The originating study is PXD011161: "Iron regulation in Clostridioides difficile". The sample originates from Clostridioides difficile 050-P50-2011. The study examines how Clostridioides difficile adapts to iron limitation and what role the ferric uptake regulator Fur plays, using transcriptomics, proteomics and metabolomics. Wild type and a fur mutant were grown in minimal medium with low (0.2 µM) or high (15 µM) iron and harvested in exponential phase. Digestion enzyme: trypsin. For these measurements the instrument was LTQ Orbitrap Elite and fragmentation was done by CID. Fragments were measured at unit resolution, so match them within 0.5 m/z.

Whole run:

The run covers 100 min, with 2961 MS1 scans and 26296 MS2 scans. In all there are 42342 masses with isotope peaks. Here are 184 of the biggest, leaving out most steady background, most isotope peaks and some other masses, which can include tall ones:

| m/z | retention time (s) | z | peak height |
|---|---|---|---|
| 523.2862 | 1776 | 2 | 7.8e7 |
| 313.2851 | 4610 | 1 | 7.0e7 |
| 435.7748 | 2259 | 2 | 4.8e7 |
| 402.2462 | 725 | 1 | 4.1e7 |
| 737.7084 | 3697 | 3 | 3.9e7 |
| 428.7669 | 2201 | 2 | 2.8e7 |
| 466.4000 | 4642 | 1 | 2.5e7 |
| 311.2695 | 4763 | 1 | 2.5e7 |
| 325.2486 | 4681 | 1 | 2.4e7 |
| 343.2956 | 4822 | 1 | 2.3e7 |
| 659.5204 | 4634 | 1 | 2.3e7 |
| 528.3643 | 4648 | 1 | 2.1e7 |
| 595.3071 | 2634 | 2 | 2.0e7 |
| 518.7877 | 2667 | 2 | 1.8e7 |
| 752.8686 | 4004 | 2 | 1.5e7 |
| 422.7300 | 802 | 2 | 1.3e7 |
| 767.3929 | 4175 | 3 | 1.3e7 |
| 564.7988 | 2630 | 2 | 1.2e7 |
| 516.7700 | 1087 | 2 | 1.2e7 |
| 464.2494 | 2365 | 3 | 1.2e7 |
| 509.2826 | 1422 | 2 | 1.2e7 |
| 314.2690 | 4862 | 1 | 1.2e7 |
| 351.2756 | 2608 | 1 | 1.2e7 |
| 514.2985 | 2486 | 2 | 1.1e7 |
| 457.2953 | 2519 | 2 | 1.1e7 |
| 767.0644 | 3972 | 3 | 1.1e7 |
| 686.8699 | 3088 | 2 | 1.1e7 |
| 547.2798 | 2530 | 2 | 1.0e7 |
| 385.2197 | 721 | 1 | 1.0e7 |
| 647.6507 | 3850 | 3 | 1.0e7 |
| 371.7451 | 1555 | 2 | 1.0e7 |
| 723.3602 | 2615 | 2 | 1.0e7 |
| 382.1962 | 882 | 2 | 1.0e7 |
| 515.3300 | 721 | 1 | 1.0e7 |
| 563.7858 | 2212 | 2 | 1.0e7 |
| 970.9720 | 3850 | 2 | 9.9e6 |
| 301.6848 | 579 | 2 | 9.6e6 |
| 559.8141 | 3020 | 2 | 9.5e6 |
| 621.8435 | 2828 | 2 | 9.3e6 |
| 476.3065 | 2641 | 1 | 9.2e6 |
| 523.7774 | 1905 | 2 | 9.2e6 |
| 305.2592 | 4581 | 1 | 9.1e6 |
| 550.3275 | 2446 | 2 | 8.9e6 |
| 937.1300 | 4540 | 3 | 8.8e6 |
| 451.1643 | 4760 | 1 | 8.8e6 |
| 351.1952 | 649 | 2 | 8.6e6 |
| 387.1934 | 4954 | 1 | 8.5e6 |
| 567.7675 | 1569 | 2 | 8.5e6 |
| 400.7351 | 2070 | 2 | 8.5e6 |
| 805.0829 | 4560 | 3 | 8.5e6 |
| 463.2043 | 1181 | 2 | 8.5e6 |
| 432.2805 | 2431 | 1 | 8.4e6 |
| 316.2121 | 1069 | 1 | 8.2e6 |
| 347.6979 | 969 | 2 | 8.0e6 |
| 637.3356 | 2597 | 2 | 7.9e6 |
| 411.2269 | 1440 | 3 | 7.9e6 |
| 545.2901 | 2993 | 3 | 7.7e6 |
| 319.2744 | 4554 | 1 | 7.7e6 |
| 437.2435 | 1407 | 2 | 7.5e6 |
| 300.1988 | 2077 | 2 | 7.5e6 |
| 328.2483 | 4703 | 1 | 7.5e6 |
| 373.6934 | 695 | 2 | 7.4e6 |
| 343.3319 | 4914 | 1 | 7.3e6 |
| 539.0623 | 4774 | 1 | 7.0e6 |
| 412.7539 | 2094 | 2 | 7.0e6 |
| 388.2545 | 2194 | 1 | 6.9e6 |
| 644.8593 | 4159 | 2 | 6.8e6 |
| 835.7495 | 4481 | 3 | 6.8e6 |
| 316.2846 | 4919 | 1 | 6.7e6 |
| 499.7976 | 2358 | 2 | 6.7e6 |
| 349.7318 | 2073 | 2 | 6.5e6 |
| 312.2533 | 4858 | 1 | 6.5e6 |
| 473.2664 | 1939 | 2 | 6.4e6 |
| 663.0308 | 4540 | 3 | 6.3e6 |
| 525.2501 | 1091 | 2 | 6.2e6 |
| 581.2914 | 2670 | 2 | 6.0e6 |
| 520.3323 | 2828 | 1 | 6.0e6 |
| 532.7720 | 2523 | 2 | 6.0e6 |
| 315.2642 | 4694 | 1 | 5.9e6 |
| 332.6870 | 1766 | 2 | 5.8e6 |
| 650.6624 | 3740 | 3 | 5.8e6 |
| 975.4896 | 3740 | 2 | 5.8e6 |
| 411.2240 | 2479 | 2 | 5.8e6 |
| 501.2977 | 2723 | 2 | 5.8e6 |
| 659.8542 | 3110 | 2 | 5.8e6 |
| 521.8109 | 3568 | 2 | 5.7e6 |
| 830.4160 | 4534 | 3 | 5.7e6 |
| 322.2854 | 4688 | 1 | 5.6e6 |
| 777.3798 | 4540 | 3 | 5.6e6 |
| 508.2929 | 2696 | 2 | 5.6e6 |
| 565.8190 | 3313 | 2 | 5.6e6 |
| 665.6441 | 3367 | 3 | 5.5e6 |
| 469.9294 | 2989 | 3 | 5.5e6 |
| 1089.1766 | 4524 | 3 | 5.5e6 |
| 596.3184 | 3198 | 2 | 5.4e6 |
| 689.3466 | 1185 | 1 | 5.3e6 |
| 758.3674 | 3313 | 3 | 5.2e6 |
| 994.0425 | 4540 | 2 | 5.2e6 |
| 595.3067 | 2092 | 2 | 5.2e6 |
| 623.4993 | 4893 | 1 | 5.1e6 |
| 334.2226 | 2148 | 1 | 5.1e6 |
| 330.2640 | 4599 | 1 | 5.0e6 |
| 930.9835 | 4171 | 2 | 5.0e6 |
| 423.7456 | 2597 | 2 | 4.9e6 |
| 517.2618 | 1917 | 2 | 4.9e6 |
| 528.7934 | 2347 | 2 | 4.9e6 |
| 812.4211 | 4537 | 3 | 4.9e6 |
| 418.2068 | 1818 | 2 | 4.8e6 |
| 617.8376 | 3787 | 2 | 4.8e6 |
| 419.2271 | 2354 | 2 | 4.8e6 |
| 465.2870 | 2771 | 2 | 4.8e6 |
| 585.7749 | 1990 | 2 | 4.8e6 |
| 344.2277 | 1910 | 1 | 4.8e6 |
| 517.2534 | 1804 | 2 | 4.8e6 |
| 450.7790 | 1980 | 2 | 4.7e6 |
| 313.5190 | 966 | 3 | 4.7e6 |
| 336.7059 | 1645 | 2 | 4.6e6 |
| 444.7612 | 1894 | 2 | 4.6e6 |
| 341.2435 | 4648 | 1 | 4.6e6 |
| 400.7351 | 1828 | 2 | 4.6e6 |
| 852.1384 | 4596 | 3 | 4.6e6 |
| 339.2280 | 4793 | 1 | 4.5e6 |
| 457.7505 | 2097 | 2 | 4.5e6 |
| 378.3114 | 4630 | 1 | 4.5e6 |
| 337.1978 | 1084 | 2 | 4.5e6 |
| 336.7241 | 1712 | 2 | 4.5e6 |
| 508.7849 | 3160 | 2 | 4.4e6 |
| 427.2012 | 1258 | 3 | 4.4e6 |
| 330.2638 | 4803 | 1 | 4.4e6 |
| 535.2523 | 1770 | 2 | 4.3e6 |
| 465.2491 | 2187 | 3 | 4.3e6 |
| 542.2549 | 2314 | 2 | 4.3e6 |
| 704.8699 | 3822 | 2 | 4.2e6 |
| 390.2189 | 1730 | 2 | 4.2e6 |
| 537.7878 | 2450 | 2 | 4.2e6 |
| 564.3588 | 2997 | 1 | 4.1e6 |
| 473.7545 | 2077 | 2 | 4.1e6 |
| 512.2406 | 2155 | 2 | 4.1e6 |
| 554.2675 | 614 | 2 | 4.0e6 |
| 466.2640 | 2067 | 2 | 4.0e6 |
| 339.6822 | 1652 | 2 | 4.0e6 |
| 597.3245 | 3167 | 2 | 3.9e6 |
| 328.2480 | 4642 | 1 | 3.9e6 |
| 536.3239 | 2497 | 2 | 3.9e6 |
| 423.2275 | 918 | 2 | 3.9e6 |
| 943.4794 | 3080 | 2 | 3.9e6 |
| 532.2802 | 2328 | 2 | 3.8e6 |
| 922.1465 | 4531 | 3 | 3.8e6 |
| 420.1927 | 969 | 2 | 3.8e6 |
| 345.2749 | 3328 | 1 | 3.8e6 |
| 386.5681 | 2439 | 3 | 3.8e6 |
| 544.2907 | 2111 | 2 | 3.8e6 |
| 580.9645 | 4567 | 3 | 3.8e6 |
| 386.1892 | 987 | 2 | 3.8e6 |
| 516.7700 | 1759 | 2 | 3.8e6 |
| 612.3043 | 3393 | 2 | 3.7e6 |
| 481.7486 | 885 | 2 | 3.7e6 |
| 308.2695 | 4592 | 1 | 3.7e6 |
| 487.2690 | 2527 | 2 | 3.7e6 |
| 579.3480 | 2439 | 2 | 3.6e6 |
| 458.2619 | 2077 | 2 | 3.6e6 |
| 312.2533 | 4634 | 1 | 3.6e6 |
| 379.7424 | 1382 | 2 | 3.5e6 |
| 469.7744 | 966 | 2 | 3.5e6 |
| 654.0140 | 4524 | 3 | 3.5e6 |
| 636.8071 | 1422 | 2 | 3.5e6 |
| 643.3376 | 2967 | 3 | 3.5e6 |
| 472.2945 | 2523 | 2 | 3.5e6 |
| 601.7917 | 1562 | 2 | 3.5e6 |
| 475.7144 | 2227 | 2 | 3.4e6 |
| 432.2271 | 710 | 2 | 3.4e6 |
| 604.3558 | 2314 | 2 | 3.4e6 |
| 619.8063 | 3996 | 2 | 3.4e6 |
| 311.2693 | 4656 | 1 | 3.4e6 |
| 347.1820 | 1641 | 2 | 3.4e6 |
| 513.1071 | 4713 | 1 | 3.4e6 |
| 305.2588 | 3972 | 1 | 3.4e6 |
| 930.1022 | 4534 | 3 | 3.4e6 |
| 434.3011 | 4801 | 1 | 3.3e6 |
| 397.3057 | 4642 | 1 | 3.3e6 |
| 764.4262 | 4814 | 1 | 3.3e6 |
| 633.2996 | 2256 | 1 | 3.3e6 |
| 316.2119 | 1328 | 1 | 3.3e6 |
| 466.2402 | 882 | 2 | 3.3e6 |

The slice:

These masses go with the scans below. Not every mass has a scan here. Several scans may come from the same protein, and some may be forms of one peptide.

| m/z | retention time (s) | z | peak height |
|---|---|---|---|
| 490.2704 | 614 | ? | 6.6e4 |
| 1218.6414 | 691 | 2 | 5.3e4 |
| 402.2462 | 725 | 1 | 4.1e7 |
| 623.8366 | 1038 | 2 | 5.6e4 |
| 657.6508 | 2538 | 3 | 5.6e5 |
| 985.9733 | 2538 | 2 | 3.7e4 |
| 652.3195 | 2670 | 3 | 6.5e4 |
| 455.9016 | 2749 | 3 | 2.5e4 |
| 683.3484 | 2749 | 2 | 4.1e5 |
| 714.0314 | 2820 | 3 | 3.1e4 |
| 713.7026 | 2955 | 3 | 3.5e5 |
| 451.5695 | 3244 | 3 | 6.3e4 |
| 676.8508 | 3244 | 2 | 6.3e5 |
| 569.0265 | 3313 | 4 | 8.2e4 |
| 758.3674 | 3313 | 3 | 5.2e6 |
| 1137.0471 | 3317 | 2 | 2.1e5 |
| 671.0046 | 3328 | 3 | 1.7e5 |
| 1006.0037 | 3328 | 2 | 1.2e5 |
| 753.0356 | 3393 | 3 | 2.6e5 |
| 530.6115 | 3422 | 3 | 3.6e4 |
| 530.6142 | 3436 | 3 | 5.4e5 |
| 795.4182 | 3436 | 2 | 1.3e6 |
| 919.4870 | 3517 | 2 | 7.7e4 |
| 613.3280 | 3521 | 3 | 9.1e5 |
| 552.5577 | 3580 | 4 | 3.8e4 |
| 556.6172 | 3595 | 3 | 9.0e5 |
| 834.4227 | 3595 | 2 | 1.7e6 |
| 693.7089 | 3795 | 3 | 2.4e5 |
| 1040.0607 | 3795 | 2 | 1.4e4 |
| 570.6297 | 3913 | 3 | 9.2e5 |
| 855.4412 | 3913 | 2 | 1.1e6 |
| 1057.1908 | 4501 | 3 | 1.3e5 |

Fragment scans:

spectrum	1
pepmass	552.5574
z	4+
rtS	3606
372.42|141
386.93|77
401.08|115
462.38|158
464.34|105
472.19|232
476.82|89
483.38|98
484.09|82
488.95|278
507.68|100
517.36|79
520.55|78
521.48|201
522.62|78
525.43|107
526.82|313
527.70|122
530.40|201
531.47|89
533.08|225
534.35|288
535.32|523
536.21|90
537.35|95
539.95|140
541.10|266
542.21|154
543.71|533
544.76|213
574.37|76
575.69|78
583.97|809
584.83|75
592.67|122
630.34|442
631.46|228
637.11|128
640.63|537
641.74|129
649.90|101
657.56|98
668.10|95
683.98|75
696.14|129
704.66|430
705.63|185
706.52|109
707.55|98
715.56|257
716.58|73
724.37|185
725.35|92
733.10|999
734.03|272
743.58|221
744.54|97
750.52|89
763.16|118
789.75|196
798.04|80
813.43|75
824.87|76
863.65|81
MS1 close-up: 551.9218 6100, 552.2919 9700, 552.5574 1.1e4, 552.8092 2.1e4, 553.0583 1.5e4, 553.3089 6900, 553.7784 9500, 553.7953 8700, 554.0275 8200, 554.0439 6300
Ions assigned:
  583.97 y10^2+
  640.63 y11^2+ +L
  704.66 y12^2+ +Q
  733.10 y13^2+ +G
  789.75 y14^2+ +I
  526.82 y14^3+
  462.38 b4
  630.34 b6 +PA
  743.58 b7 +I
  372.42 b7^2+
  521.48 b10^2+ +GQL
  744.54 b7 isotope
Peptide: KYVAPAIGQLTFDATDKQIK
Estimated probability: 0.99
Alternative assignments: none found
From: Hemagglutinin/adhesin cwpV (cwpV, Q188W0)

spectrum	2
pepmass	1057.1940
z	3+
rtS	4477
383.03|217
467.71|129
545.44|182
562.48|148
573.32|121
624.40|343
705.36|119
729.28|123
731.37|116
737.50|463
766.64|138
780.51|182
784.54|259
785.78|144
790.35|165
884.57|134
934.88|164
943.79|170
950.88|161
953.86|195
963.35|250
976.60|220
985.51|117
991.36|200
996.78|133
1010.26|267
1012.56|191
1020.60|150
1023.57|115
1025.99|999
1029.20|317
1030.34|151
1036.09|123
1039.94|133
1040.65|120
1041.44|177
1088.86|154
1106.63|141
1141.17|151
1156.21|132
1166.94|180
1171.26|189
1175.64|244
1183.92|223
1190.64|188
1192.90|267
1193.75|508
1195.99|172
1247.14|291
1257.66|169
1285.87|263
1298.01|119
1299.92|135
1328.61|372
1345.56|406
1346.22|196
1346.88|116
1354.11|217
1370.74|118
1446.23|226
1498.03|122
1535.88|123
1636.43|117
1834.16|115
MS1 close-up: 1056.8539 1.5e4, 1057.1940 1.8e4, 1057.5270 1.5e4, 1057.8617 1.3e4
Ions assigned:
  1192.90 y11
  1328.61 y26^2+
  784.54 b8
  1025.99 b11 +PSG
  1190.64 b24^2+
  1247.14 b25^2+ +I
  1298.01 b26^2+ +T
  1498.03 b30^2+
  1088.86 y10-NH3
  766.64 b8-H2O
  1345.56 b27-H2O^2+
Peptide: ANVEVTGLPSGLDYTAEGDSSTNTITITVSR picked at isotope +1
Estimated probability: 0.60
Alternative assignments: something unlisted (prob. 0.40)
From: Hemagglutinin/adhesin cwpV (cwpV, Q188W0), if the peptide is right

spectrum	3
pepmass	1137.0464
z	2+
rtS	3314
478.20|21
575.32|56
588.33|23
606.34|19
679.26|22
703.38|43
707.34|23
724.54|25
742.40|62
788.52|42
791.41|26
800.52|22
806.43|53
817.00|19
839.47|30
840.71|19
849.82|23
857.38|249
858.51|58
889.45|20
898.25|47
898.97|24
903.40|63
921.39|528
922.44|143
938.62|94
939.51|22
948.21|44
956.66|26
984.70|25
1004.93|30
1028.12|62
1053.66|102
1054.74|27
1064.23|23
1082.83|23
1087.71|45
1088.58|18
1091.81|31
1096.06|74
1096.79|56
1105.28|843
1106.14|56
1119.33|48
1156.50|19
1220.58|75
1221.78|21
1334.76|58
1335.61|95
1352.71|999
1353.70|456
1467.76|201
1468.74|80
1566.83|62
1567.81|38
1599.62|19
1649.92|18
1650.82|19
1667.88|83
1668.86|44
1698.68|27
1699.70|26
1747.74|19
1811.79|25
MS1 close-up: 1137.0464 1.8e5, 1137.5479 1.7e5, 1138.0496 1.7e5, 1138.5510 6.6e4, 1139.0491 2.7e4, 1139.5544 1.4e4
Ions assigned:
  575.32 y5
  938.62 y8 +TYV
  1053.66 y9 +D
  1352.71 y12 +PSD
  1467.76 y13 +D
  1566.83 y14 +V
  1667.88 y15 +T
  984.70 y18^2+ +GDK
  1028.12 y19^2+ +S
  478.20 b5
  606.34 b6 +K
  707.34 b7 +T
  806.43 b8 +V
  921.39 b9 +D
  1220.58 b12 +PSD
  1335.61 b13 +D
  1599.62 b15 +TY
  1698.68 b16 +V
  1811.79 b17 +L
  1334.76 y12-H2O
  1649.92 y15-H2O
  588.33 b6-H2O
  788.52 b8-H2O
  903.40 b9-H2O
  679.26 a7
  922.44 b9 isotope
  939.51 y8 isotope
  1054.74 y9 isotope
  1353.70 y12 isotope
  1468.74 y13 isotope
  1567.81 y14 isotope
  1668.86 y15 isotope
  1699.70 b16 isotope
Peptide: M(ox)ASGDKTVDPSDDTYVLTLTK
Estimated probability: 0.99
Alternative assignments: none found
From: Hemagglutinin/adhesin cwpV (cwpV, Q188W0)

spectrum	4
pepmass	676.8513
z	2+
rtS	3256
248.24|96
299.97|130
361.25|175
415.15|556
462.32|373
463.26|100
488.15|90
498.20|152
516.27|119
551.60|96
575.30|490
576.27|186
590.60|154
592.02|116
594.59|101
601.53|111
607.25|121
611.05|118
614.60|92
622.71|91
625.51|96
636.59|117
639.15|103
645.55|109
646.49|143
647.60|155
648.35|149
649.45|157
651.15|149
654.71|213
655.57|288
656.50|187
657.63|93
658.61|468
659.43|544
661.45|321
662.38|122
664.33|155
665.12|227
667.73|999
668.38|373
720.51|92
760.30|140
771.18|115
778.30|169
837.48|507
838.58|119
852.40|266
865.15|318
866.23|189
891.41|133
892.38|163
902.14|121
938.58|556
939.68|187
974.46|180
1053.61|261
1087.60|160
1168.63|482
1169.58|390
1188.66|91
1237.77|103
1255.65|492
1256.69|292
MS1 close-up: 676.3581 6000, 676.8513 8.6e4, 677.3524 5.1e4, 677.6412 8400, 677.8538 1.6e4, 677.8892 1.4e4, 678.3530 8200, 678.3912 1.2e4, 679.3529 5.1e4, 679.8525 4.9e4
Relative to scan 3, this peptide measures about 920.39 Da lighter. Recurring here: that scan's y5, y8 and y9. Shifted by that mass: that scan's b13 to 415.15 (b4 here), b16 to 778.30 (b7 here), b17 to 891.41 (b8 here).
Ions assigned:
  248.24 y2 +TK
  361.25 y3 +L
  462.32 y4 +T
  575.30 y5 +L
  837.48 y7 +YV
  938.58 y8 +T
  1053.61 y9 +D
  1168.63 y10 +D
  1255.65 y11 +S
  415.15 b4
  516.27 b5 +T
  778.30 b7 +YV
  891.41 b8 +L
  498.20 b5-H2O
  760.30 b7-H2O
  974.46 b9-H2O
  1087.60 b10-H2O
  1188.66 b11-H2O
  488.15 a5
  667.73 parent-H2O^2+
  463.26 y4 isotope
  576.27 y5 isotope
  838.58 y7 isotope
  939.68 y8 isotope
  1169.58 y10 isotope
  1256.69 y11 isotope
Peptide: PSDDTYVLTLTK
Estimated probability: 0.99
Alternative assignments: none found
From: Hemagglutinin/adhesin cwpV (cwpV, Q188W0)

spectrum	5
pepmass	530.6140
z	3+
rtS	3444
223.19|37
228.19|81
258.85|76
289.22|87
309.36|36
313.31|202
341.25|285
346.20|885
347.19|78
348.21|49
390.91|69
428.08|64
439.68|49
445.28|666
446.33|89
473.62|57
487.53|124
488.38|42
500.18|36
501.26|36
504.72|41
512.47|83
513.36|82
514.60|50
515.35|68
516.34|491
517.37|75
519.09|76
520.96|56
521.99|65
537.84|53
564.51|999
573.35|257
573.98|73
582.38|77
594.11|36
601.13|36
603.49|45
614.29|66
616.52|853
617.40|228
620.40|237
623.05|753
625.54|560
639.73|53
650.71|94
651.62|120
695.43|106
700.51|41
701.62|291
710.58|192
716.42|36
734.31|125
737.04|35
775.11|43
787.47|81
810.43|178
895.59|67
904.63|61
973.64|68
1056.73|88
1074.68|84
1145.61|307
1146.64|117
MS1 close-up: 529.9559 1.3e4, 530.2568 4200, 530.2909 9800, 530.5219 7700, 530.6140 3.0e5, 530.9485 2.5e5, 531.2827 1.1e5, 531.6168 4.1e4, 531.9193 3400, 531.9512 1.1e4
Ions assigned:
  289.22 y2 +NR
  346.20 y3 +G
  445.28 y4 +V
  223.19 y4^2+
  516.34 y5 +A
  258.85 y5^2+
  617.40 y6 +T
  309.36 y6^2+
  390.91 y7^2+ +Y
  895.59 y8 +D
  504.72 y9^2+ +L
  625.54 y12^2+ +PSG
  710.58 y14^2+ +GL
  228.19 b3 +VAG
  341.25 b4 +L
  582.38 b7 +PSG
  695.43 b8 +L
  810.43 b9 +D
  973.64 b10 +Y
  487.53 b10^2+
  1074.68 b11 +T
  537.84 b11^2+
  1145.61 b12 +A
  573.35 b12^2+
  623.05 b13^2+ +V
  651.62 b14^2+ +G
  616.52 y12-H2O^2+
  701.62 y14-H2O^2+
  564.51 b12-H2O^2+
  313.31 a4
  446.33 y4 isotope
  517.37 y5 isotope
  1146.64 b12 isotope
Peptide: VAGLPSGLDYTAVGNR
Estimated probability: 0.99
Alternative assignments: none found
From: Hemagglutinin/adhesin cwpV (cwpV, Q188W0)

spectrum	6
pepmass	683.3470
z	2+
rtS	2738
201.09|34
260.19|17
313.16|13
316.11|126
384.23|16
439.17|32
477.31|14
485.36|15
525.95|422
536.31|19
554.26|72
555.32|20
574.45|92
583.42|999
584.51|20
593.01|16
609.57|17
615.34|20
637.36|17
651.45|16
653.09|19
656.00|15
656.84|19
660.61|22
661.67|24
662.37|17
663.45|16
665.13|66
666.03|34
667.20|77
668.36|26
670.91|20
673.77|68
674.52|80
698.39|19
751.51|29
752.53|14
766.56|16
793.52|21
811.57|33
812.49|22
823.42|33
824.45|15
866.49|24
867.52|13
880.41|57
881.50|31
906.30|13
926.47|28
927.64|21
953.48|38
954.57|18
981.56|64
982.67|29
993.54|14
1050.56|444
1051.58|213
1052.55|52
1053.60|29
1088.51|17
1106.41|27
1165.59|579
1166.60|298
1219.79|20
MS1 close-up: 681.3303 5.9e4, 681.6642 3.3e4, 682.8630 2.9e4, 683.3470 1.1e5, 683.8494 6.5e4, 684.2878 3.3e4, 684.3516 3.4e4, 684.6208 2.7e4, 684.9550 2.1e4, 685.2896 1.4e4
Ions assigned:
  260.19 y2 +LK
  536.31 y4 +YI
  637.36 y5 +T
  751.51 y6 +N
  866.49 y7 +D
  953.48 y8 +S
  1050.56 y9 +P
  525.95 y9^2+
  1165.59 y10 +D
  583.42 y10^2+
  201.09 b2 +TV
  316.11 b3 +D
  1106.41 b10
  574.45 y10-H2O^2+
  674.52 parent-H2O^2+
  752.53 y6 isotope
  867.52 y7 isotope
  954.57 y8 isotope
  1051.58 y9 isotope
  1166.60 y10 isotope
Peptide: TVDPSDNTYILK
Estimated probability: 0.99
Alternative assignments: none found
From: Hemagglutinin/adhesin cwpV (cwpV, Q188W0)

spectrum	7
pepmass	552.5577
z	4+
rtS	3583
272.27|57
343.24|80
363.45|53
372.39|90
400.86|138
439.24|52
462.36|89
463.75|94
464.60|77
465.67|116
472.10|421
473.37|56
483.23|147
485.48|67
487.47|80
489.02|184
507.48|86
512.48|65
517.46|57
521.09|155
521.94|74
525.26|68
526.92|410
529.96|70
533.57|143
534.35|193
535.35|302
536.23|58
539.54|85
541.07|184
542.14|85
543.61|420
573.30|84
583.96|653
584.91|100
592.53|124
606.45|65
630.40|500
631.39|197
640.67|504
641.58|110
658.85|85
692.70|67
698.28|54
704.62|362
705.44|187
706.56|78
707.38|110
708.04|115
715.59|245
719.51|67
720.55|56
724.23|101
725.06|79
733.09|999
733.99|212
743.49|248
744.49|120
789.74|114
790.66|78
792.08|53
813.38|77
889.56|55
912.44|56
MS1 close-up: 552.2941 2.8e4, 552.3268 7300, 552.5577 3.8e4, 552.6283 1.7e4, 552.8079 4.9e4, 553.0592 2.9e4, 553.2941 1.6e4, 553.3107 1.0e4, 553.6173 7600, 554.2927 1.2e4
Same precursor as scan 1 and at about the same time. Recurring here: scan 1's b7, b7^2+, y10^2+, y11^2+, y12^2+, y13^2+, y14^2+ and y14^3+.
Ions assigned:
  533.57 y9^2+
  583.96 y10^2+ +T
  640.67 y11^2+ +L
  704.62 y12^2+ +Q
  733.09 y13^2+ +G
  789.74 y14^2+ +I
  526.92 y14^3+
  462.36 b4
  630.40 b6 +PA
  743.49 b7 +I
  372.39 b7^2+
  400.86 b8^2+ +G
  744.49 b7 isotope
Peptide: KYVAPAIGQLTFDATDKQIK
Estimated probability: 0.90
Alternative assignments: none found
From: Hemagglutinin/adhesin cwpV (cwpV, Q188W0)

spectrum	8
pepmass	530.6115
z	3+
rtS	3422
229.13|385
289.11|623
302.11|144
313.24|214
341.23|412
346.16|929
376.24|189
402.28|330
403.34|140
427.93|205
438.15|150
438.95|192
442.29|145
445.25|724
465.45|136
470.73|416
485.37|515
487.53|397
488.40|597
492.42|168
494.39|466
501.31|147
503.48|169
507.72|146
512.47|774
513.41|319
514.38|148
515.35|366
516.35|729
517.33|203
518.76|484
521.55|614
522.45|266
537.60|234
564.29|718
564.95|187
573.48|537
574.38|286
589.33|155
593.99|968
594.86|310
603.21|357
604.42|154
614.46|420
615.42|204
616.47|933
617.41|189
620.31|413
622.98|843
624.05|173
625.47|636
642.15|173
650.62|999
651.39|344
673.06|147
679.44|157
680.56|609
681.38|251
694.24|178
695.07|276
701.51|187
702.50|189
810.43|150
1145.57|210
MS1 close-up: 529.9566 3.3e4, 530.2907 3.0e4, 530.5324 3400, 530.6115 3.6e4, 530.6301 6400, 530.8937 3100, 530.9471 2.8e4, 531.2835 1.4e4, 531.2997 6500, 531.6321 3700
Same precursor as scan 5 and at about the same time. The peaks in common include scan 5's b12, b12^2+, b13^2+, y2, y3, y4, y5 and y12^2+.
Ions assigned:
  289.11 y2 +NR
  346.16 y3 +G
  445.25 y4 +V
  516.35 y5 +A
  625.47 y12^2+
  341.23 b4
  438.15 b5 +P
  810.43 b9
  487.53 b10^2+ +Y
  1145.57 b12 +TA
  573.48 b12^2+
  622.98 b13^2+ +V
  673.06 y13-H2O^2+
  701.51 y14-H2O^2+
  313.24 a4
  564.29 b7-H2O or b12-H2O^2+
  517.33 y5 isotope
Peptide: VAGLPSGLDYTAVGNR
Estimated probability: 0.90
Alternative assignments: none found
From: Hemagglutinin/adhesin cwpV (cwpV, Q188W0)

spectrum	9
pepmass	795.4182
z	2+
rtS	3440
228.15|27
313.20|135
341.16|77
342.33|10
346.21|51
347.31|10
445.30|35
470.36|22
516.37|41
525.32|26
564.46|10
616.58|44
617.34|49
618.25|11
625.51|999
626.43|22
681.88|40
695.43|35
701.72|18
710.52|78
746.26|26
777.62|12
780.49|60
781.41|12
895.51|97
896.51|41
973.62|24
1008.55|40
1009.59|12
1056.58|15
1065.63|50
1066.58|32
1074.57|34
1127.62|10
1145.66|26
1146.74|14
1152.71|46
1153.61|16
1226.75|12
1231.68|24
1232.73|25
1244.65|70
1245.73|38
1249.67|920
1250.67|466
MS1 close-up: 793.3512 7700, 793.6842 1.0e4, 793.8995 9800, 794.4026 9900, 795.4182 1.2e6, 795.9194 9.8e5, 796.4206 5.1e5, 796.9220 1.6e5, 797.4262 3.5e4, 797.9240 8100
The same neutral mass as scan 5, at another charge and at about the same time. Shared peaks include scan 5's b12, y3, y4, y5, y6, y8, y12^2+ and y14^2+.
Ions assigned:
  346.21 y3 +GNR
  445.30 y4 +V
  516.37 y5 +A
  617.34 y6 +T
  780.49 y7 +Y
  895.51 y8 +D
  1008.55 y9 +L
  1065.63 y10 +G
  1152.71 y11 +S
  1249.67 y12 +P
  625.51 y12^2+
  681.88 y13^2+ +L
  710.52 y14^2+ +G
  228.15 b3 +VAG
  341.16 b4 +L
  525.32 b6 +PS
  695.43 b8 +GL
  973.62 b10 +DY
  1074.57 b11 +T
  1145.66 b12 +A
  1244.65 b13 +V
  1231.68 y12-H2O
  1232.73 y12-NH3
  1056.58 b11-H2O
  1127.62 b12-H2O
  313.20 a4
  618.25 y6 isotope
  781.41 y7 isotope
  896.51 y8 isotope
  1009.59 y9 isotope
  1066.58 y10 isotope
  1146.74 b12 isotope
  1153.61 y11 isotope
  1245.73 b13 isotope
  1250.67 y12 isotope
Peptide: VAGLPSGLDYTAVGNR
Estimated probability: 0.99
Alternative assignments: none found
From: Hemagglutinin/adhesin cwpV (cwpV, Q188W0)

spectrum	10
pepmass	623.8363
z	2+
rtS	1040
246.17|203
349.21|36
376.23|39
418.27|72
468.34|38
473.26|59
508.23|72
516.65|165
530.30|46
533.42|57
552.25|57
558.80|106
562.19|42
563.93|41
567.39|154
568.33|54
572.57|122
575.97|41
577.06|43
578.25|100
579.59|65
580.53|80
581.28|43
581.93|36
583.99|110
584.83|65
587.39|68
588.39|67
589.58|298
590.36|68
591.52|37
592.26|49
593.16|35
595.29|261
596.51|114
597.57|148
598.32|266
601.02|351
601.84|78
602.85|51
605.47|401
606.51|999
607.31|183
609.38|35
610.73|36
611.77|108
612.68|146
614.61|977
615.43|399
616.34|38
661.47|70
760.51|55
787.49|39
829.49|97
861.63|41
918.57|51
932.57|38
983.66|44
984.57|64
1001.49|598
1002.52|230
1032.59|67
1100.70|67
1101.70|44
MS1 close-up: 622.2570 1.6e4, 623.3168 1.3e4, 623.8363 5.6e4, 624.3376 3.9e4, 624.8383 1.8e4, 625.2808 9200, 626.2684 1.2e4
Ions assigned:
  246.17 y2 +VK
  418.27 y4 +GD
  533.42 y5 +D
  661.47 y6 +K
  760.51 y7 +V
  918.57 y9 +GT
  1032.59 y10 +N
  516.65 y10^2+
  567.39 y11^2+ +T
  829.49 b8
  1001.49 b10 +GD
  1100.70 b11 +V
  984.57 b10-NH3
  614.61 parent-H2O^2+
  1002.52 b10 isotope
  1101.70 b11 isotope
Peptide: LTNGTVKDGDVK
Estimated probability: 0.99
Alternative assignments: none found
From: Hemagglutinin/adhesin cwpV (cwpV, Q188W0)

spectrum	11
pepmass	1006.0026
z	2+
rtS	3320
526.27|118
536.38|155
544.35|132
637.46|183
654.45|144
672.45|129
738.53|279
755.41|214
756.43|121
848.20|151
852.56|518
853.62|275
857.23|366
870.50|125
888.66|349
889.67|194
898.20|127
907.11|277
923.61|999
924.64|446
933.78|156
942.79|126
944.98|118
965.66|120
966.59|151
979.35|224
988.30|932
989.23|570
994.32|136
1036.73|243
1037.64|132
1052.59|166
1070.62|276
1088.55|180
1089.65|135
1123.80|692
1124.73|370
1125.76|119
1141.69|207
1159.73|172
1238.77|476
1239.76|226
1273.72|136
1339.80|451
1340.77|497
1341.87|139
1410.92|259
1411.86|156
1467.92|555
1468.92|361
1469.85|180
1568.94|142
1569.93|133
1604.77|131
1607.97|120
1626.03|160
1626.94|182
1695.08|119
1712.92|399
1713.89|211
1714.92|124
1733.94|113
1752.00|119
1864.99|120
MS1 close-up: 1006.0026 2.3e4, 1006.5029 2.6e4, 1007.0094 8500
Ions assigned:
  536.38 y4
  637.46 y5 +T
  738.53 y6 +T
  852.56 y7 +N
  923.61 y8 +A
  1036.73 y9 +I
  1123.80 y10 +S
  1238.77 y11 +D
  1339.80 y12 +T
  1410.92 y13 +A
  1467.92 y14 +G
  1568.94 y15 +T
  1626.03 y16 +G
  1712.92 y17 +S
  857.23 y17^2+
  544.35 b7
  672.45 b9 +GA
  888.66 b11 +TD
  1088.55 b13 +SI
  1159.73 b14 +A
  1273.72 b15 +N
  1752.00 b19
  1864.99 b20 +I
  848.20 y17-H2O^2+
  654.45 b9-H2O
  755.41 b10-H2O
  870.50 b11-H2O
  1070.62 b13-H2O
  1141.69 b14-H2O
  1733.94 b19-H2O
  756.43 b10-H2O isotope
  853.62 y7 isotope
  889.67 b11 isotope
  924.64 y8 isotope
  1037.64 y9 isotope
  1089.65 b13 isotope
  1124.73 y10 isotope
  1239.76 y11 isotope
  1411.86 y13 isotope
  1468.92 y14 isotope
  1569.93 y15 isotope
  1626.94 y16 isotope
  1713.89 y17 isotope
Peptide: AGAVSGTGATDSIANTTFEIK
Estimated probability: 0.99
Alternative assignments: none found
From: Hemagglutinin/adhesin cwpV (cwpV, Q188W0)

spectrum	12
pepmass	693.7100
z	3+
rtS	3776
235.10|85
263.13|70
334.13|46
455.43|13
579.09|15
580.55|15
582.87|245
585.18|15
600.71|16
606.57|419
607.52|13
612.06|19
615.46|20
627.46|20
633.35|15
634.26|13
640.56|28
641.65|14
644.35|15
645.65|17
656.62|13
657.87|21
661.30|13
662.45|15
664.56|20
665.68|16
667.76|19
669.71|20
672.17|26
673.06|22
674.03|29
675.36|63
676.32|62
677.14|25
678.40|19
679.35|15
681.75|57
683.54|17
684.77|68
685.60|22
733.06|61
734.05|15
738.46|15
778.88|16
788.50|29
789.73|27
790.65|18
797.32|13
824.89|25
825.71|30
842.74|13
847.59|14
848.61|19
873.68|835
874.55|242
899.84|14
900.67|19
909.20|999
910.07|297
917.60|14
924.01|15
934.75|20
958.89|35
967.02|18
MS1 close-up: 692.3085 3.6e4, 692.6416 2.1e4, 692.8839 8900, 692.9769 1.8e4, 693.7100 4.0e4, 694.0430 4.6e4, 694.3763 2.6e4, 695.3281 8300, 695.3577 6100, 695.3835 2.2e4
Against scan 1, this peptide measures about 128.09 Da lighter. Shared peaks include that scan's y11^2+ and y13^2+. Moved by the same mass: that scan's b4 to 334.13 (b3 here), b7 to 615.46 (b6 here).
Ions assigned:
  640.56 y11^2+
  733.06 y13^2+ +GQ
  824.89 y15^2+ +AI
  873.68 y16^2+ +P
  582.87 y16^3+
  909.20 y17^2+ +A
  606.57 y17^3+
  263.13 b2 +YV
  334.13 b3 +A
  615.46 b6 +PAI
  672.17 b7 +G
  235.10 a2
Peptide: YVAPAIGQLTFDATDKQIK
Estimated probability: 0.99
Alternative assignments: none found
From: Hemagglutinin/adhesin cwpV (cwpV, Q188W0)

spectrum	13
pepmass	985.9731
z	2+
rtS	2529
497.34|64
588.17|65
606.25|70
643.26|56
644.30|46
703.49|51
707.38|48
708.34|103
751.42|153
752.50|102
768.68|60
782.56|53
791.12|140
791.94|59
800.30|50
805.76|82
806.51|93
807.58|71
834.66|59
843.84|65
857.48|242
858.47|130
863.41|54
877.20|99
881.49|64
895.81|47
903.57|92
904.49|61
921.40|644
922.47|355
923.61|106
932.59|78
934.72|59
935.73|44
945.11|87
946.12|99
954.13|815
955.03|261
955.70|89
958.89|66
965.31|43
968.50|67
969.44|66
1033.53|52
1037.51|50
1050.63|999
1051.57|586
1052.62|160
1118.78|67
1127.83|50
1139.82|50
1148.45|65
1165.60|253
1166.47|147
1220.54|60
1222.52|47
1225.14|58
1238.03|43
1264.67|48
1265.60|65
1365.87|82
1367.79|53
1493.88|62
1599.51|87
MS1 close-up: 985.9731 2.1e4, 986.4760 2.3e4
Relative to scan 6, the neutral mass is about 605.25 Da heavier. Recurring here: that scan's y6, y9 and y10. Moved by the same mass: that scan's b2 to 806.51 (b8 here), b3 to 921.40 (b9 here).
Ions assigned:
  751.42 y6
  1050.63 y9 +PSD
  1165.60 y10 +D
  1264.67 y11 +V
  1365.87 y12 +T
  1493.88 y13 +K
  877.20 y16^2+ +SGD
  606.25 b6
  707.38 b7 +T
  806.51 b8 +V
  921.40 b9 +D
  1220.54 b12 +PSD
  1033.53 y9-NH3
  588.17 b6-H2O
  903.57 b9-H2O or y17-H2O^2+
  922.47 b9 isotope
  1051.57 y9 isotope
  1166.47 y10 isotope
Peptide: M(ox)ASGDKTVDPSDNTYILK
Estimated probability: 0.90
Alternative assignments: none found
From: Hemagglutinin/adhesin cwpV (cwpV, Q188W0)

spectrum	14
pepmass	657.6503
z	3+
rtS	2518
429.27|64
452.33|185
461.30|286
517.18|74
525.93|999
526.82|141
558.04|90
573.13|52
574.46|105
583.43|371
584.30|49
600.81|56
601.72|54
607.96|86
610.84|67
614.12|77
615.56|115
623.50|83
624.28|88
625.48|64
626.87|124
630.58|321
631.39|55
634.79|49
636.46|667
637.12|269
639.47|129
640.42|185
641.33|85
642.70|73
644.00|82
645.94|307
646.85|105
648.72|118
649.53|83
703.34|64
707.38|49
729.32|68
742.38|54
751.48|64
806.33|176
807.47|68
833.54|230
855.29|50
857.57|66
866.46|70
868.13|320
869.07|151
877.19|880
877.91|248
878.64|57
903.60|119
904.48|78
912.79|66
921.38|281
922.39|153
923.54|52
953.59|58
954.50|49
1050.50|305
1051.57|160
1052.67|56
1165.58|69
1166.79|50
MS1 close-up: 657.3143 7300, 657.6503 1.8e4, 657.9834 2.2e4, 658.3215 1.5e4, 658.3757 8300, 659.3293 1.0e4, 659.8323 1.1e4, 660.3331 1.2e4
The same neutral mass as scan 13, at another charge and at about the same time. Recurring here: scan 13's b7, b8, b9, y6, y9, y10 and y16^2+.
Ions assigned:
  637.12 y5
  751.48 y6 +N
  866.46 y7 +D
  953.59 y8 +S
  1050.50 y9 +P
  525.93 y9^2+
  1165.58 y10 +D
  583.43 y10^2+
  833.54 y15^2+
  877.19 y16^2+ +S
  707.38 b7
  806.33 b8 +V
  921.38 b9 +D
  461.30 b9^2+
  610.84 b12^2+ +PSD
  574.46 y10-H2O^2+
  868.13 y16-H2O^2+
  452.33 b9-H2O^2+
  807.47 b8 isotope
  922.39 b9 isotope
  1051.57 y9 isotope
Peptide: M(ox)ASGDKTVDPSDNTYILK
Estimated probability: 0.99
Alternative assignments: none found
From: Hemagglutinin/adhesin cwpV (cwpV, Q188W0)

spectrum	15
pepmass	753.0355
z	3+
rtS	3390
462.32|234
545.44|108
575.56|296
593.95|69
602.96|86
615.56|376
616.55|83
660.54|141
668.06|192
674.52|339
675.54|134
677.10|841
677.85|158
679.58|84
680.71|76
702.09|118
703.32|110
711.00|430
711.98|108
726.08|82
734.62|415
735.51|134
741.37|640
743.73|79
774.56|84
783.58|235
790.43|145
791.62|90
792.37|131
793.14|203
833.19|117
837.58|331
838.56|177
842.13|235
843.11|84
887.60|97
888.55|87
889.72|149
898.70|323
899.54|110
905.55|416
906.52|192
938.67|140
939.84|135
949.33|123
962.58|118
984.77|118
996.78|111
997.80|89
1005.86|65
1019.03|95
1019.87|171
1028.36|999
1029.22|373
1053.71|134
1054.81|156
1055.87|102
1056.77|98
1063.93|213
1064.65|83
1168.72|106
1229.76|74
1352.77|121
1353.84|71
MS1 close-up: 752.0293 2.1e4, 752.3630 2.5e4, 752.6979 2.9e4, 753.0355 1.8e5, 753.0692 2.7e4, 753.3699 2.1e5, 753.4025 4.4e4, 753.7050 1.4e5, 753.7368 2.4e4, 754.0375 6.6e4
Relative to scan 3, the neutral mass is about 15.99 Da lighter. Shared peaks include scan 3's y5, y8, y9, y12, y18^2+ and y19^2+. Moved by the same mass: that scan's b8 to 790.43, b9 to 905.55.
Ions assigned:
  462.32 y4
  575.56 y5 +L
  674.52 y6 +V
  837.58 y7 +Y
  938.67 y8 +T
  1053.71 y9 +D
  1168.72 y10 +D
  1352.77 y12 +PS
  677.10 y12^2+
  734.62 y13^2+ +D
  984.77 y18^2+
  1028.36 y19^2+ +S
  1063.93 y20^2+ +A
  790.43 b8
  905.55 b9 +D
  545.44 b11^2+ +PS
  602.96 b12^2+ +D
  660.54 b13^2+ +D
  711.00 b14^2+ +T
  792.37 b15^2+ +Y
  842.13 b16^2+ +V
  949.33 b18^2+ +LT
  1005.86 b19^2+ +L
  702.09 b14-H2O^2+
  783.58 b15-H2O^2+
  996.78 b19-H2O^2+
  898.70 y16^2+ or b17^2+
  675.54 y6 isotope
  791.62 b8 isotope
  838.56 y7 isotope
  906.52 b9 isotope
  1353.84 y12 isotope
Peptide: MASGDKTVDPSDDTYVLTLTK
Estimated probability: 0.99
Alternative assignments: none found
From: Hemagglutinin/adhesin cwpV (cwpV, Q188W0)

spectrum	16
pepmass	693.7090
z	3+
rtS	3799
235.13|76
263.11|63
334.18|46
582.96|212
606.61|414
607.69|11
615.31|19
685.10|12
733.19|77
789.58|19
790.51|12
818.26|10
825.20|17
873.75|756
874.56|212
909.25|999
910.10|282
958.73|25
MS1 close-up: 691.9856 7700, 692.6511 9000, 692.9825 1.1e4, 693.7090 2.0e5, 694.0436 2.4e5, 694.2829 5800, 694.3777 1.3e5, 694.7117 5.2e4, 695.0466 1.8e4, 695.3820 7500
The same precursor as scan 12 and at about the same time. Recurring here: scan 12's b2, b3, b6, y13^2+, y16^2+, y16^3+, y17^2+ and y17^3+.
Ions assigned:
  733.19 y13^2+
  873.75 y16^2+ +PAI
  582.96 y16^3+
  909.25 y17^2+ +A
  606.61 y17^3+
  958.73 y18^2+ +V
  263.11 b2 +YV
  334.18 b3 +A
  615.31 b6 +PAI
  235.13 a2
Peptide: YVAPAIGQLTFDATDKQIK
Estimated probability: 0.90
Alternative assignments: none found
From: Hemagglutinin/adhesin cwpV (cwpV, Q188W0)

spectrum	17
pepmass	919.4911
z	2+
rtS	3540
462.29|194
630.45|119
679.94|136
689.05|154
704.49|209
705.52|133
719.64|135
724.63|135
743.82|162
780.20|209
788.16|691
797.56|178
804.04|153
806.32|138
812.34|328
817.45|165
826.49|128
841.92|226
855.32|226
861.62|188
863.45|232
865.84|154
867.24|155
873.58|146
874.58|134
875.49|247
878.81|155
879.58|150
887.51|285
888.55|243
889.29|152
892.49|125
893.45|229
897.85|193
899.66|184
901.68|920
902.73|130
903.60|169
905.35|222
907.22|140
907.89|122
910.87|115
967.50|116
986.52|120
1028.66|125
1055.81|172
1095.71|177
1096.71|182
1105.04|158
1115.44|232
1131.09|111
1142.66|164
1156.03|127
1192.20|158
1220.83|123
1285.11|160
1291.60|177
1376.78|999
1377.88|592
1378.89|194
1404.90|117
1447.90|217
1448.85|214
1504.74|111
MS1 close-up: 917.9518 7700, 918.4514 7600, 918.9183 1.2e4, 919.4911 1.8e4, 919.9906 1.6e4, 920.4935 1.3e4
Ions assigned:
  797.56 y7
  1095.71 y10 +GQL
  1376.78 y13 +PAI
  689.05 y13^2+
  1447.90 y14 +A
  724.63 y14^2+
  462.29 b4
  630.45 b6 +PA
  1142.66 b11
  1404.90 b13 +FD
  892.49 y8-H2O
  910.87 parent-H2O^2+
  1377.88 y13 isotope
  1448.85 y14 isotope
Peptide: KYVAPAIGQLTFDATDK
Estimated probability: 0.99
Alternative assignments: none found
From: Hemagglutinin/adhesin cwpV (cwpV, Q188W0)

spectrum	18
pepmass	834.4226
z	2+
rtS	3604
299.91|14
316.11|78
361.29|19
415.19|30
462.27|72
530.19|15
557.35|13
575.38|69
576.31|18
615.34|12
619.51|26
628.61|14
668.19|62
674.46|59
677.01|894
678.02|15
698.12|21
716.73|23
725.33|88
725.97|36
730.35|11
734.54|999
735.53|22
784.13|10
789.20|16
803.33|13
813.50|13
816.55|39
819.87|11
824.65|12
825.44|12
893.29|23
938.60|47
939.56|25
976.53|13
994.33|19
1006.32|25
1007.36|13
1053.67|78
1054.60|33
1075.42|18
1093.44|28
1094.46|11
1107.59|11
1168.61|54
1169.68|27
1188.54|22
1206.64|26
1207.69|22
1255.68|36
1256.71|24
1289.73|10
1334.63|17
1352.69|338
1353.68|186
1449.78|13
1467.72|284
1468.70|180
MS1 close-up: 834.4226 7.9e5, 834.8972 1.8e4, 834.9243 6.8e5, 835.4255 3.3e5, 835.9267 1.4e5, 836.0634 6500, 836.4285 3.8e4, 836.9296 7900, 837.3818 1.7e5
Against scan 4, this peptide measures about 315.14 Da heavier. Recurring here: scan 4's y3, y4, y5, y8, y9, y10 and y11. Moved by the same mass: scan 4's b7 to 1093.44 (b10 here), b8 to 1206.64 (b11 here).
Ions assigned:
  361.29 y3 +LTK
  462.27 y4 +T
  575.38 y5 +L
  674.46 y6 +V
  938.60 y8 +TY
  1053.67 y9 +D
  1168.61 y10 +D
  1255.68 y11 +S
  1352.69 y12 +P
  677.01 y12^2+
  1467.72 y13 +D
  734.54 y13^2+
  316.11 b3 +TVD
  1093.44 b10
  1206.64 b11 +L
  619.51 y11-H2O^2+
  725.33 y13-H2O^2+
  1075.42 b10-H2O
  1188.54 b11-H2O
  576.31 y5 isotope
  939.56 y8 isotope
  1054.60 y9 isotope
  1094.46 b10 isotope
  1169.68 y10 isotope
  1207.69 b11 isotope
  1256.71 y11 isotope
  1353.68 y12 isotope
  1468.70 y13 isotope
Peptide: TVDPSDDTYVLTLTK
Estimated probability: 0.99
Alternative assignments: none found
From: Hemagglutinin/adhesin cwpV (cwpV, Q188W0)

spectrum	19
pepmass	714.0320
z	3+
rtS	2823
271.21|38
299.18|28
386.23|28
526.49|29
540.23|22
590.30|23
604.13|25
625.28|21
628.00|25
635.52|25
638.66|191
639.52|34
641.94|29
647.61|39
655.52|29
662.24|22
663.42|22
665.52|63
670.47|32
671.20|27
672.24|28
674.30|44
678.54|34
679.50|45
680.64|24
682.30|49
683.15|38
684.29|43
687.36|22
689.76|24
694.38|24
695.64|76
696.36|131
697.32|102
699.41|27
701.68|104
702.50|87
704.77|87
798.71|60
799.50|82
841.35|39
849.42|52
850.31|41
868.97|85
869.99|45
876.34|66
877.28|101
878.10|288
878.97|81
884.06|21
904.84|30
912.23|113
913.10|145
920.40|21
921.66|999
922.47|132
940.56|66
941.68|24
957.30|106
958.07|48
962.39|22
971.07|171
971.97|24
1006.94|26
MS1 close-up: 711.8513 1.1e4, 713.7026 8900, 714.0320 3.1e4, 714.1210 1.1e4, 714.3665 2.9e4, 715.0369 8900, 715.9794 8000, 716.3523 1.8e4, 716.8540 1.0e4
Ions assigned:
  878.10 y17^2+
  921.66 y18^2+ +S
  971.07 y19^2+ +V
  299.18 b4
  386.23 b5 +S
  672.24 b9
  877.28 b19^2+
  868.97 y17-H2O^2+
Peptide: AGAVSGTGATDSIAN(deam)TTFEIKK
Estimated probability: 0.50
Alternative assignments: something unlisted (prob. 0.50)
From: Hemagglutinin/adhesin cwpV (cwpV, Q188W0), if the peptide is right

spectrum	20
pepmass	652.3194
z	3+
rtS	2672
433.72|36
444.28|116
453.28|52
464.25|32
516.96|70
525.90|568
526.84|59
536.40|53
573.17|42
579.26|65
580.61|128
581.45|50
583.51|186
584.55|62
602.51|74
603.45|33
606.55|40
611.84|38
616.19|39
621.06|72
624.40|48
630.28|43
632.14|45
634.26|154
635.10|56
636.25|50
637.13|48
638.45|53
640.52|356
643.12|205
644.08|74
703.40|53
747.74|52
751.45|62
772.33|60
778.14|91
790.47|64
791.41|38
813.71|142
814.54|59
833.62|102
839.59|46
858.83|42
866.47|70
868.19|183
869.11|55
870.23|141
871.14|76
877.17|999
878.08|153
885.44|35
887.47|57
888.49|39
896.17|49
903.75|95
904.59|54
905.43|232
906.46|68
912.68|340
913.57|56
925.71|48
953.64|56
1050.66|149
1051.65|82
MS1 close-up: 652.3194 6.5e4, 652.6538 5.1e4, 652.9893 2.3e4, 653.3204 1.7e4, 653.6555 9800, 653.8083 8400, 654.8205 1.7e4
Relative to scan 14, the neutral mass is about 15.99 Da lighter. Shared peaks include scan 14's y6, y7, y8, y9, y9^2+, y10^2+, y15^2+ and y16^2+. Moved by the same mass: that scan's b8 to 790.47, b9 to 905.43.
Ions assigned:
  751.45 y6
  866.47 y7 +D
  953.64 y8 +S
  1050.66 y9 +P
  525.90 y9^2+
  583.51 y10^2+ +D
  833.62 y15^2+
  877.17 y16^2+ +S
  912.68 y17^2+ +A
  790.47 b8
  905.43 b9 +D
  868.19 y16-H2O^2+
  903.75 y17-H2O^2+
  444.28 b9-H2O^2+ or b5-H2O
  791.41 b8 isotope
  906.46 b9 isotope
  1051.65 y9 isotope
Peptide: MASGDKTVDPSDNTYILK
Estimated probability: 0.99
Alternative assignments: none found
From: Hemagglutinin/adhesin cwpV (cwpV, Q188W0)

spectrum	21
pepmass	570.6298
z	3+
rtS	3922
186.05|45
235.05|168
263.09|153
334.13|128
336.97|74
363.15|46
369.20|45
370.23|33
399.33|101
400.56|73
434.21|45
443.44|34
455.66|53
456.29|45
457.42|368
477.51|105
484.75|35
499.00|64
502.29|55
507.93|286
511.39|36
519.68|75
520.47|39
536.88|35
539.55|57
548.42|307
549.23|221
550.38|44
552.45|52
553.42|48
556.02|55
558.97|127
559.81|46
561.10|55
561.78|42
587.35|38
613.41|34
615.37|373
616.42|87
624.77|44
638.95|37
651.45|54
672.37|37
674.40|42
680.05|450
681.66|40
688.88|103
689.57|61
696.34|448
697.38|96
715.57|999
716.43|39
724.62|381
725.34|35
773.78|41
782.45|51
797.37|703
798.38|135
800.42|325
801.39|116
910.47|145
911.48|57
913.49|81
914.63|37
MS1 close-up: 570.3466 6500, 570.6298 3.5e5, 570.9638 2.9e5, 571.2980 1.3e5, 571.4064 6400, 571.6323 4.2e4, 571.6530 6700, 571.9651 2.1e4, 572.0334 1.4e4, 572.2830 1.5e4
Compared with scan 17, the neutral mass is about 128.10 Da lighter. Recurring here: that scan's y7, y13^2+ and y14^2+. Shifted by that mass: that scan's b4 to 334.13 (b3 here), b6 to 502.29 (b5 here).
Ions assigned:
  363.15 y3 +TDK
  434.21 y4 +A
  549.23 y5 +D
  696.34 y6 +F
  797.37 y7 +T
  399.33 y7^2+
  910.47 y8 +L
  548.42 y10^2+ +GQ
  688.88 y13^2+ +PAI
  724.62 y14^2+ +A
  263.09 b2 +YV
  334.13 b3 +A
  502.29 b5 +PA
  615.37 b6 +I
  672.37 b7 +G
  800.42 b8 +Q
  913.49 b9 +L
  457.42 b9^2+
  507.93 b10^2+ +T
  638.95 b12^2+ +FD
  674.40 b13^2+ +A
  235.05 a2
  550.38 y5 isotope
  616.42 b6 isotope
  697.38 y6 isotope
  798.38 y7 isotope
  801.39 b8 isotope
  911.48 y8 isotope
  914.63 b9 isotope
Peptide: YVAPAIGQLTFDATDK
Estimated probability: 0.99
Alternative assignments: none found
From: Hemagglutinin/adhesin cwpV (cwpV, Q188W0)

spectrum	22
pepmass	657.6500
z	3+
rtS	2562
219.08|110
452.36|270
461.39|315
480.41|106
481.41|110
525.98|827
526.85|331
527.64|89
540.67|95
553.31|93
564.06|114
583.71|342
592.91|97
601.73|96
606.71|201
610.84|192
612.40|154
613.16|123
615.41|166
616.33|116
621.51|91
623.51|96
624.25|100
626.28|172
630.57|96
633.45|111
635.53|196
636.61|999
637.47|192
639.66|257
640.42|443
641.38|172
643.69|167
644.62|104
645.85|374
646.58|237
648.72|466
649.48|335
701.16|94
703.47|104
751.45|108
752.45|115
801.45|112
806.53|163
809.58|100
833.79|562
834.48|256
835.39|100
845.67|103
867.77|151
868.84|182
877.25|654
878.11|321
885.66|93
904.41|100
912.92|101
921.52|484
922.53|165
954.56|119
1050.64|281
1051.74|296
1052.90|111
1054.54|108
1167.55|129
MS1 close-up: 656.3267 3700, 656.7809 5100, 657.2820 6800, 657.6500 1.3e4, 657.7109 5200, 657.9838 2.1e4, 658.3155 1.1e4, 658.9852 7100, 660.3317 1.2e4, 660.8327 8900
The same precursor as scan 14. The peaks in common include scan 14's b9^2+, b12^2+, y6, y9, y9^2+, y10^2+, y15^2+ and y16^2+.
Ions assigned:
  751.45 y6
  1050.64 y9 +PSD
  525.98 y9^2+
  583.71 y10^2+ +D
  833.79 y15^2+
  877.25 y16^2+ +S
  219.08 b2 +M(ox)A
  806.53 b8
  921.52 b9 +D
  461.39 b9^2+
  553.31 b11^2+ +PS
  610.84 b12^2+ +D
  452.36 b9-H2O^2+
  912.92 b17^2+ or y17^2+
  922.53 b9 isotope
Peptide: M(ox)ASGDKTVDPSDNTYILK
Estimated probability: 0.99
Alternative assignments: none found
From: Hemagglutinin/adhesin cwpV (cwpV, Q188W0)

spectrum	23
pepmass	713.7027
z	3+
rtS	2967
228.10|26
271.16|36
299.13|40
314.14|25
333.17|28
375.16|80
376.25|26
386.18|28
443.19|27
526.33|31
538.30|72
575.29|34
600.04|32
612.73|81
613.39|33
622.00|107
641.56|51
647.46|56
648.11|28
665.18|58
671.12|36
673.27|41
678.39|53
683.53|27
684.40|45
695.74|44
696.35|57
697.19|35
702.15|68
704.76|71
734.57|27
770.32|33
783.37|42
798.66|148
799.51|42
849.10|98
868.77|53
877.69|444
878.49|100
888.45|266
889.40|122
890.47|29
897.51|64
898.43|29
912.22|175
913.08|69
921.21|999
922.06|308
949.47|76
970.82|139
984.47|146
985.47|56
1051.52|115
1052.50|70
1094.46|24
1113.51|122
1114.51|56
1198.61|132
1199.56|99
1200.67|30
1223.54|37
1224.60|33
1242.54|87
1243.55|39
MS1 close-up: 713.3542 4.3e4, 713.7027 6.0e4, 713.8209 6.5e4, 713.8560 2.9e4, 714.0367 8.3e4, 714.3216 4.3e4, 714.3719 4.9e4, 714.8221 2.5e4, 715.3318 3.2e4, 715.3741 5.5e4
Relative to scan 11, the neutral mass is about 128.10 Da heavier. Recurring here: that scan's b11. Shifted by that mass, divided by the ion's charge: that scan's y8 to 1051.52 (y9 here), y17^2+ to 921.21 (y18^2+ here).
Ions assigned:
  1051.52 y9
  734.57 y13^2+
  798.66 y15^2+ +GA
  849.10 y16^2+ +T
  877.69 y17^2+ +G
  921.21 y18^2+ +S
  970.82 y19^2+ +V
  299.13 b4
  386.18 b5 +S
  443.19 b6 +G
  888.45 b11
  912.22 y18-H2O^2+
  889.40 b11 isotope
  1052.50 y9 isotope
Peptide: AGAVSGTGATDSIANTTFEIKK
Estimated probability: 0.99
Alternative assignments: none found
From: Hemagglutinin/adhesin cwpV (cwpV, Q188W0)

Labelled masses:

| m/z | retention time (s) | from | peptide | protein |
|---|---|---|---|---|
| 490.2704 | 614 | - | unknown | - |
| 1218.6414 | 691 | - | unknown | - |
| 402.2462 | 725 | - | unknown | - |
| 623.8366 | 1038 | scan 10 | LTNGTVKDGDVK | cwpV |
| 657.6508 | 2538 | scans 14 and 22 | M(ox)ASGDKTVDPSDNTYILK | cwpV |
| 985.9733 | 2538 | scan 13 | M(ox)ASGDKTVDPSDNTYILK | cwpV |
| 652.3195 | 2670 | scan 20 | MASGDKTVDPSDNTYILK | cwpV |
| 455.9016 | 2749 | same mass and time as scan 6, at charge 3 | TVDPSDNTYILK | cwpV |
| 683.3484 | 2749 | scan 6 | TVDPSDNTYILK | cwpV |
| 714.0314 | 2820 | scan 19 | AGAVSGTGATDSIAN(deam)TTFEIKK (uncertain) | cwpV, if the peptide is right |
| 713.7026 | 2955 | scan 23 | AGAVSGTGATDSIANTTFEIKK | cwpV |
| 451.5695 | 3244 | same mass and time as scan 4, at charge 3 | PSDDTYVLTLTK | cwpV |
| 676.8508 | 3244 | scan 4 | PSDDTYVLTLTK | cwpV |
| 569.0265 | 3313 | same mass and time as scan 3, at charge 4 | M(ox)ASGDKTVDPSDDTYVLTLTK | cwpV |
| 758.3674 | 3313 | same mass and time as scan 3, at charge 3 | M(ox)ASGDKTVDPSDDTYVLTLTK | cwpV |
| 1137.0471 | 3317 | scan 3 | M(ox)ASGDKTVDPSDDTYVLTLTK | cwpV |
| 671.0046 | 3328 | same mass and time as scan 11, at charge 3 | AGAVSGTGATDSIANTTFEIK | cwpV |
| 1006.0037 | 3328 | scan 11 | AGAVSGTGATDSIANTTFEIK | cwpV |
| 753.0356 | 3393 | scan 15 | MASGDKTVDPSDDTYVLTLTK | cwpV |
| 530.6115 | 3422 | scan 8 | VAGLPSGLDYTAVGNR | cwpV |
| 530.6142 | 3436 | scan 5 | VAGLPSGLDYTAVGNR | cwpV |
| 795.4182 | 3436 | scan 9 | VAGLPSGLDYTAVGNR | cwpV |
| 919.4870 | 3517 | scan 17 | KYVAPAIGQLTFDATDK | cwpV |
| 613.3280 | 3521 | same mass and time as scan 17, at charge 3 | KYVAPAIGQLTFDATDK | cwpV |
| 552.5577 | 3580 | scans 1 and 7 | KYVAPAIGQLTFDATDKQIK | cwpV |
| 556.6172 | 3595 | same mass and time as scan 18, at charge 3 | TVDPSDDTYVLTLTK | cwpV |
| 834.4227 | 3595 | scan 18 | TVDPSDDTYVLTLTK | cwpV |
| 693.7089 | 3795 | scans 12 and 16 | YVAPAIGQLTFDATDKQIK | cwpV |
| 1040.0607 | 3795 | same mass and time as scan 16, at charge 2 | YVAPAIGQLTFDATDKQIK | cwpV |
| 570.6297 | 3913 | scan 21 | YVAPAIGQLTFDATDK | cwpV |
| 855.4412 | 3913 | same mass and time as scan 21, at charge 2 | YVAPAIGQLTFDATDK | cwpV |
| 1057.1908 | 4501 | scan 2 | ANVEVTGLPSGLDYTAEGDSSTNTITITVSR picked at isotope +1 (uncertain) | cwpV, if the peptide is right |

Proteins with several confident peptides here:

- Scans 1, 3, 4, 5, 6, 7, 8, 9, 10, 11, 12, 13, 14, 15, 16, 17, 18, 20, 21, 22 and 23: 13 peptides of Hemagglutinin/adhesin cwpV (cwpV, Q188W0). These scans cover residues 536-565, 570-585 and 615-676 of its 1622 residues. Scans 2 and 19 may belong here too.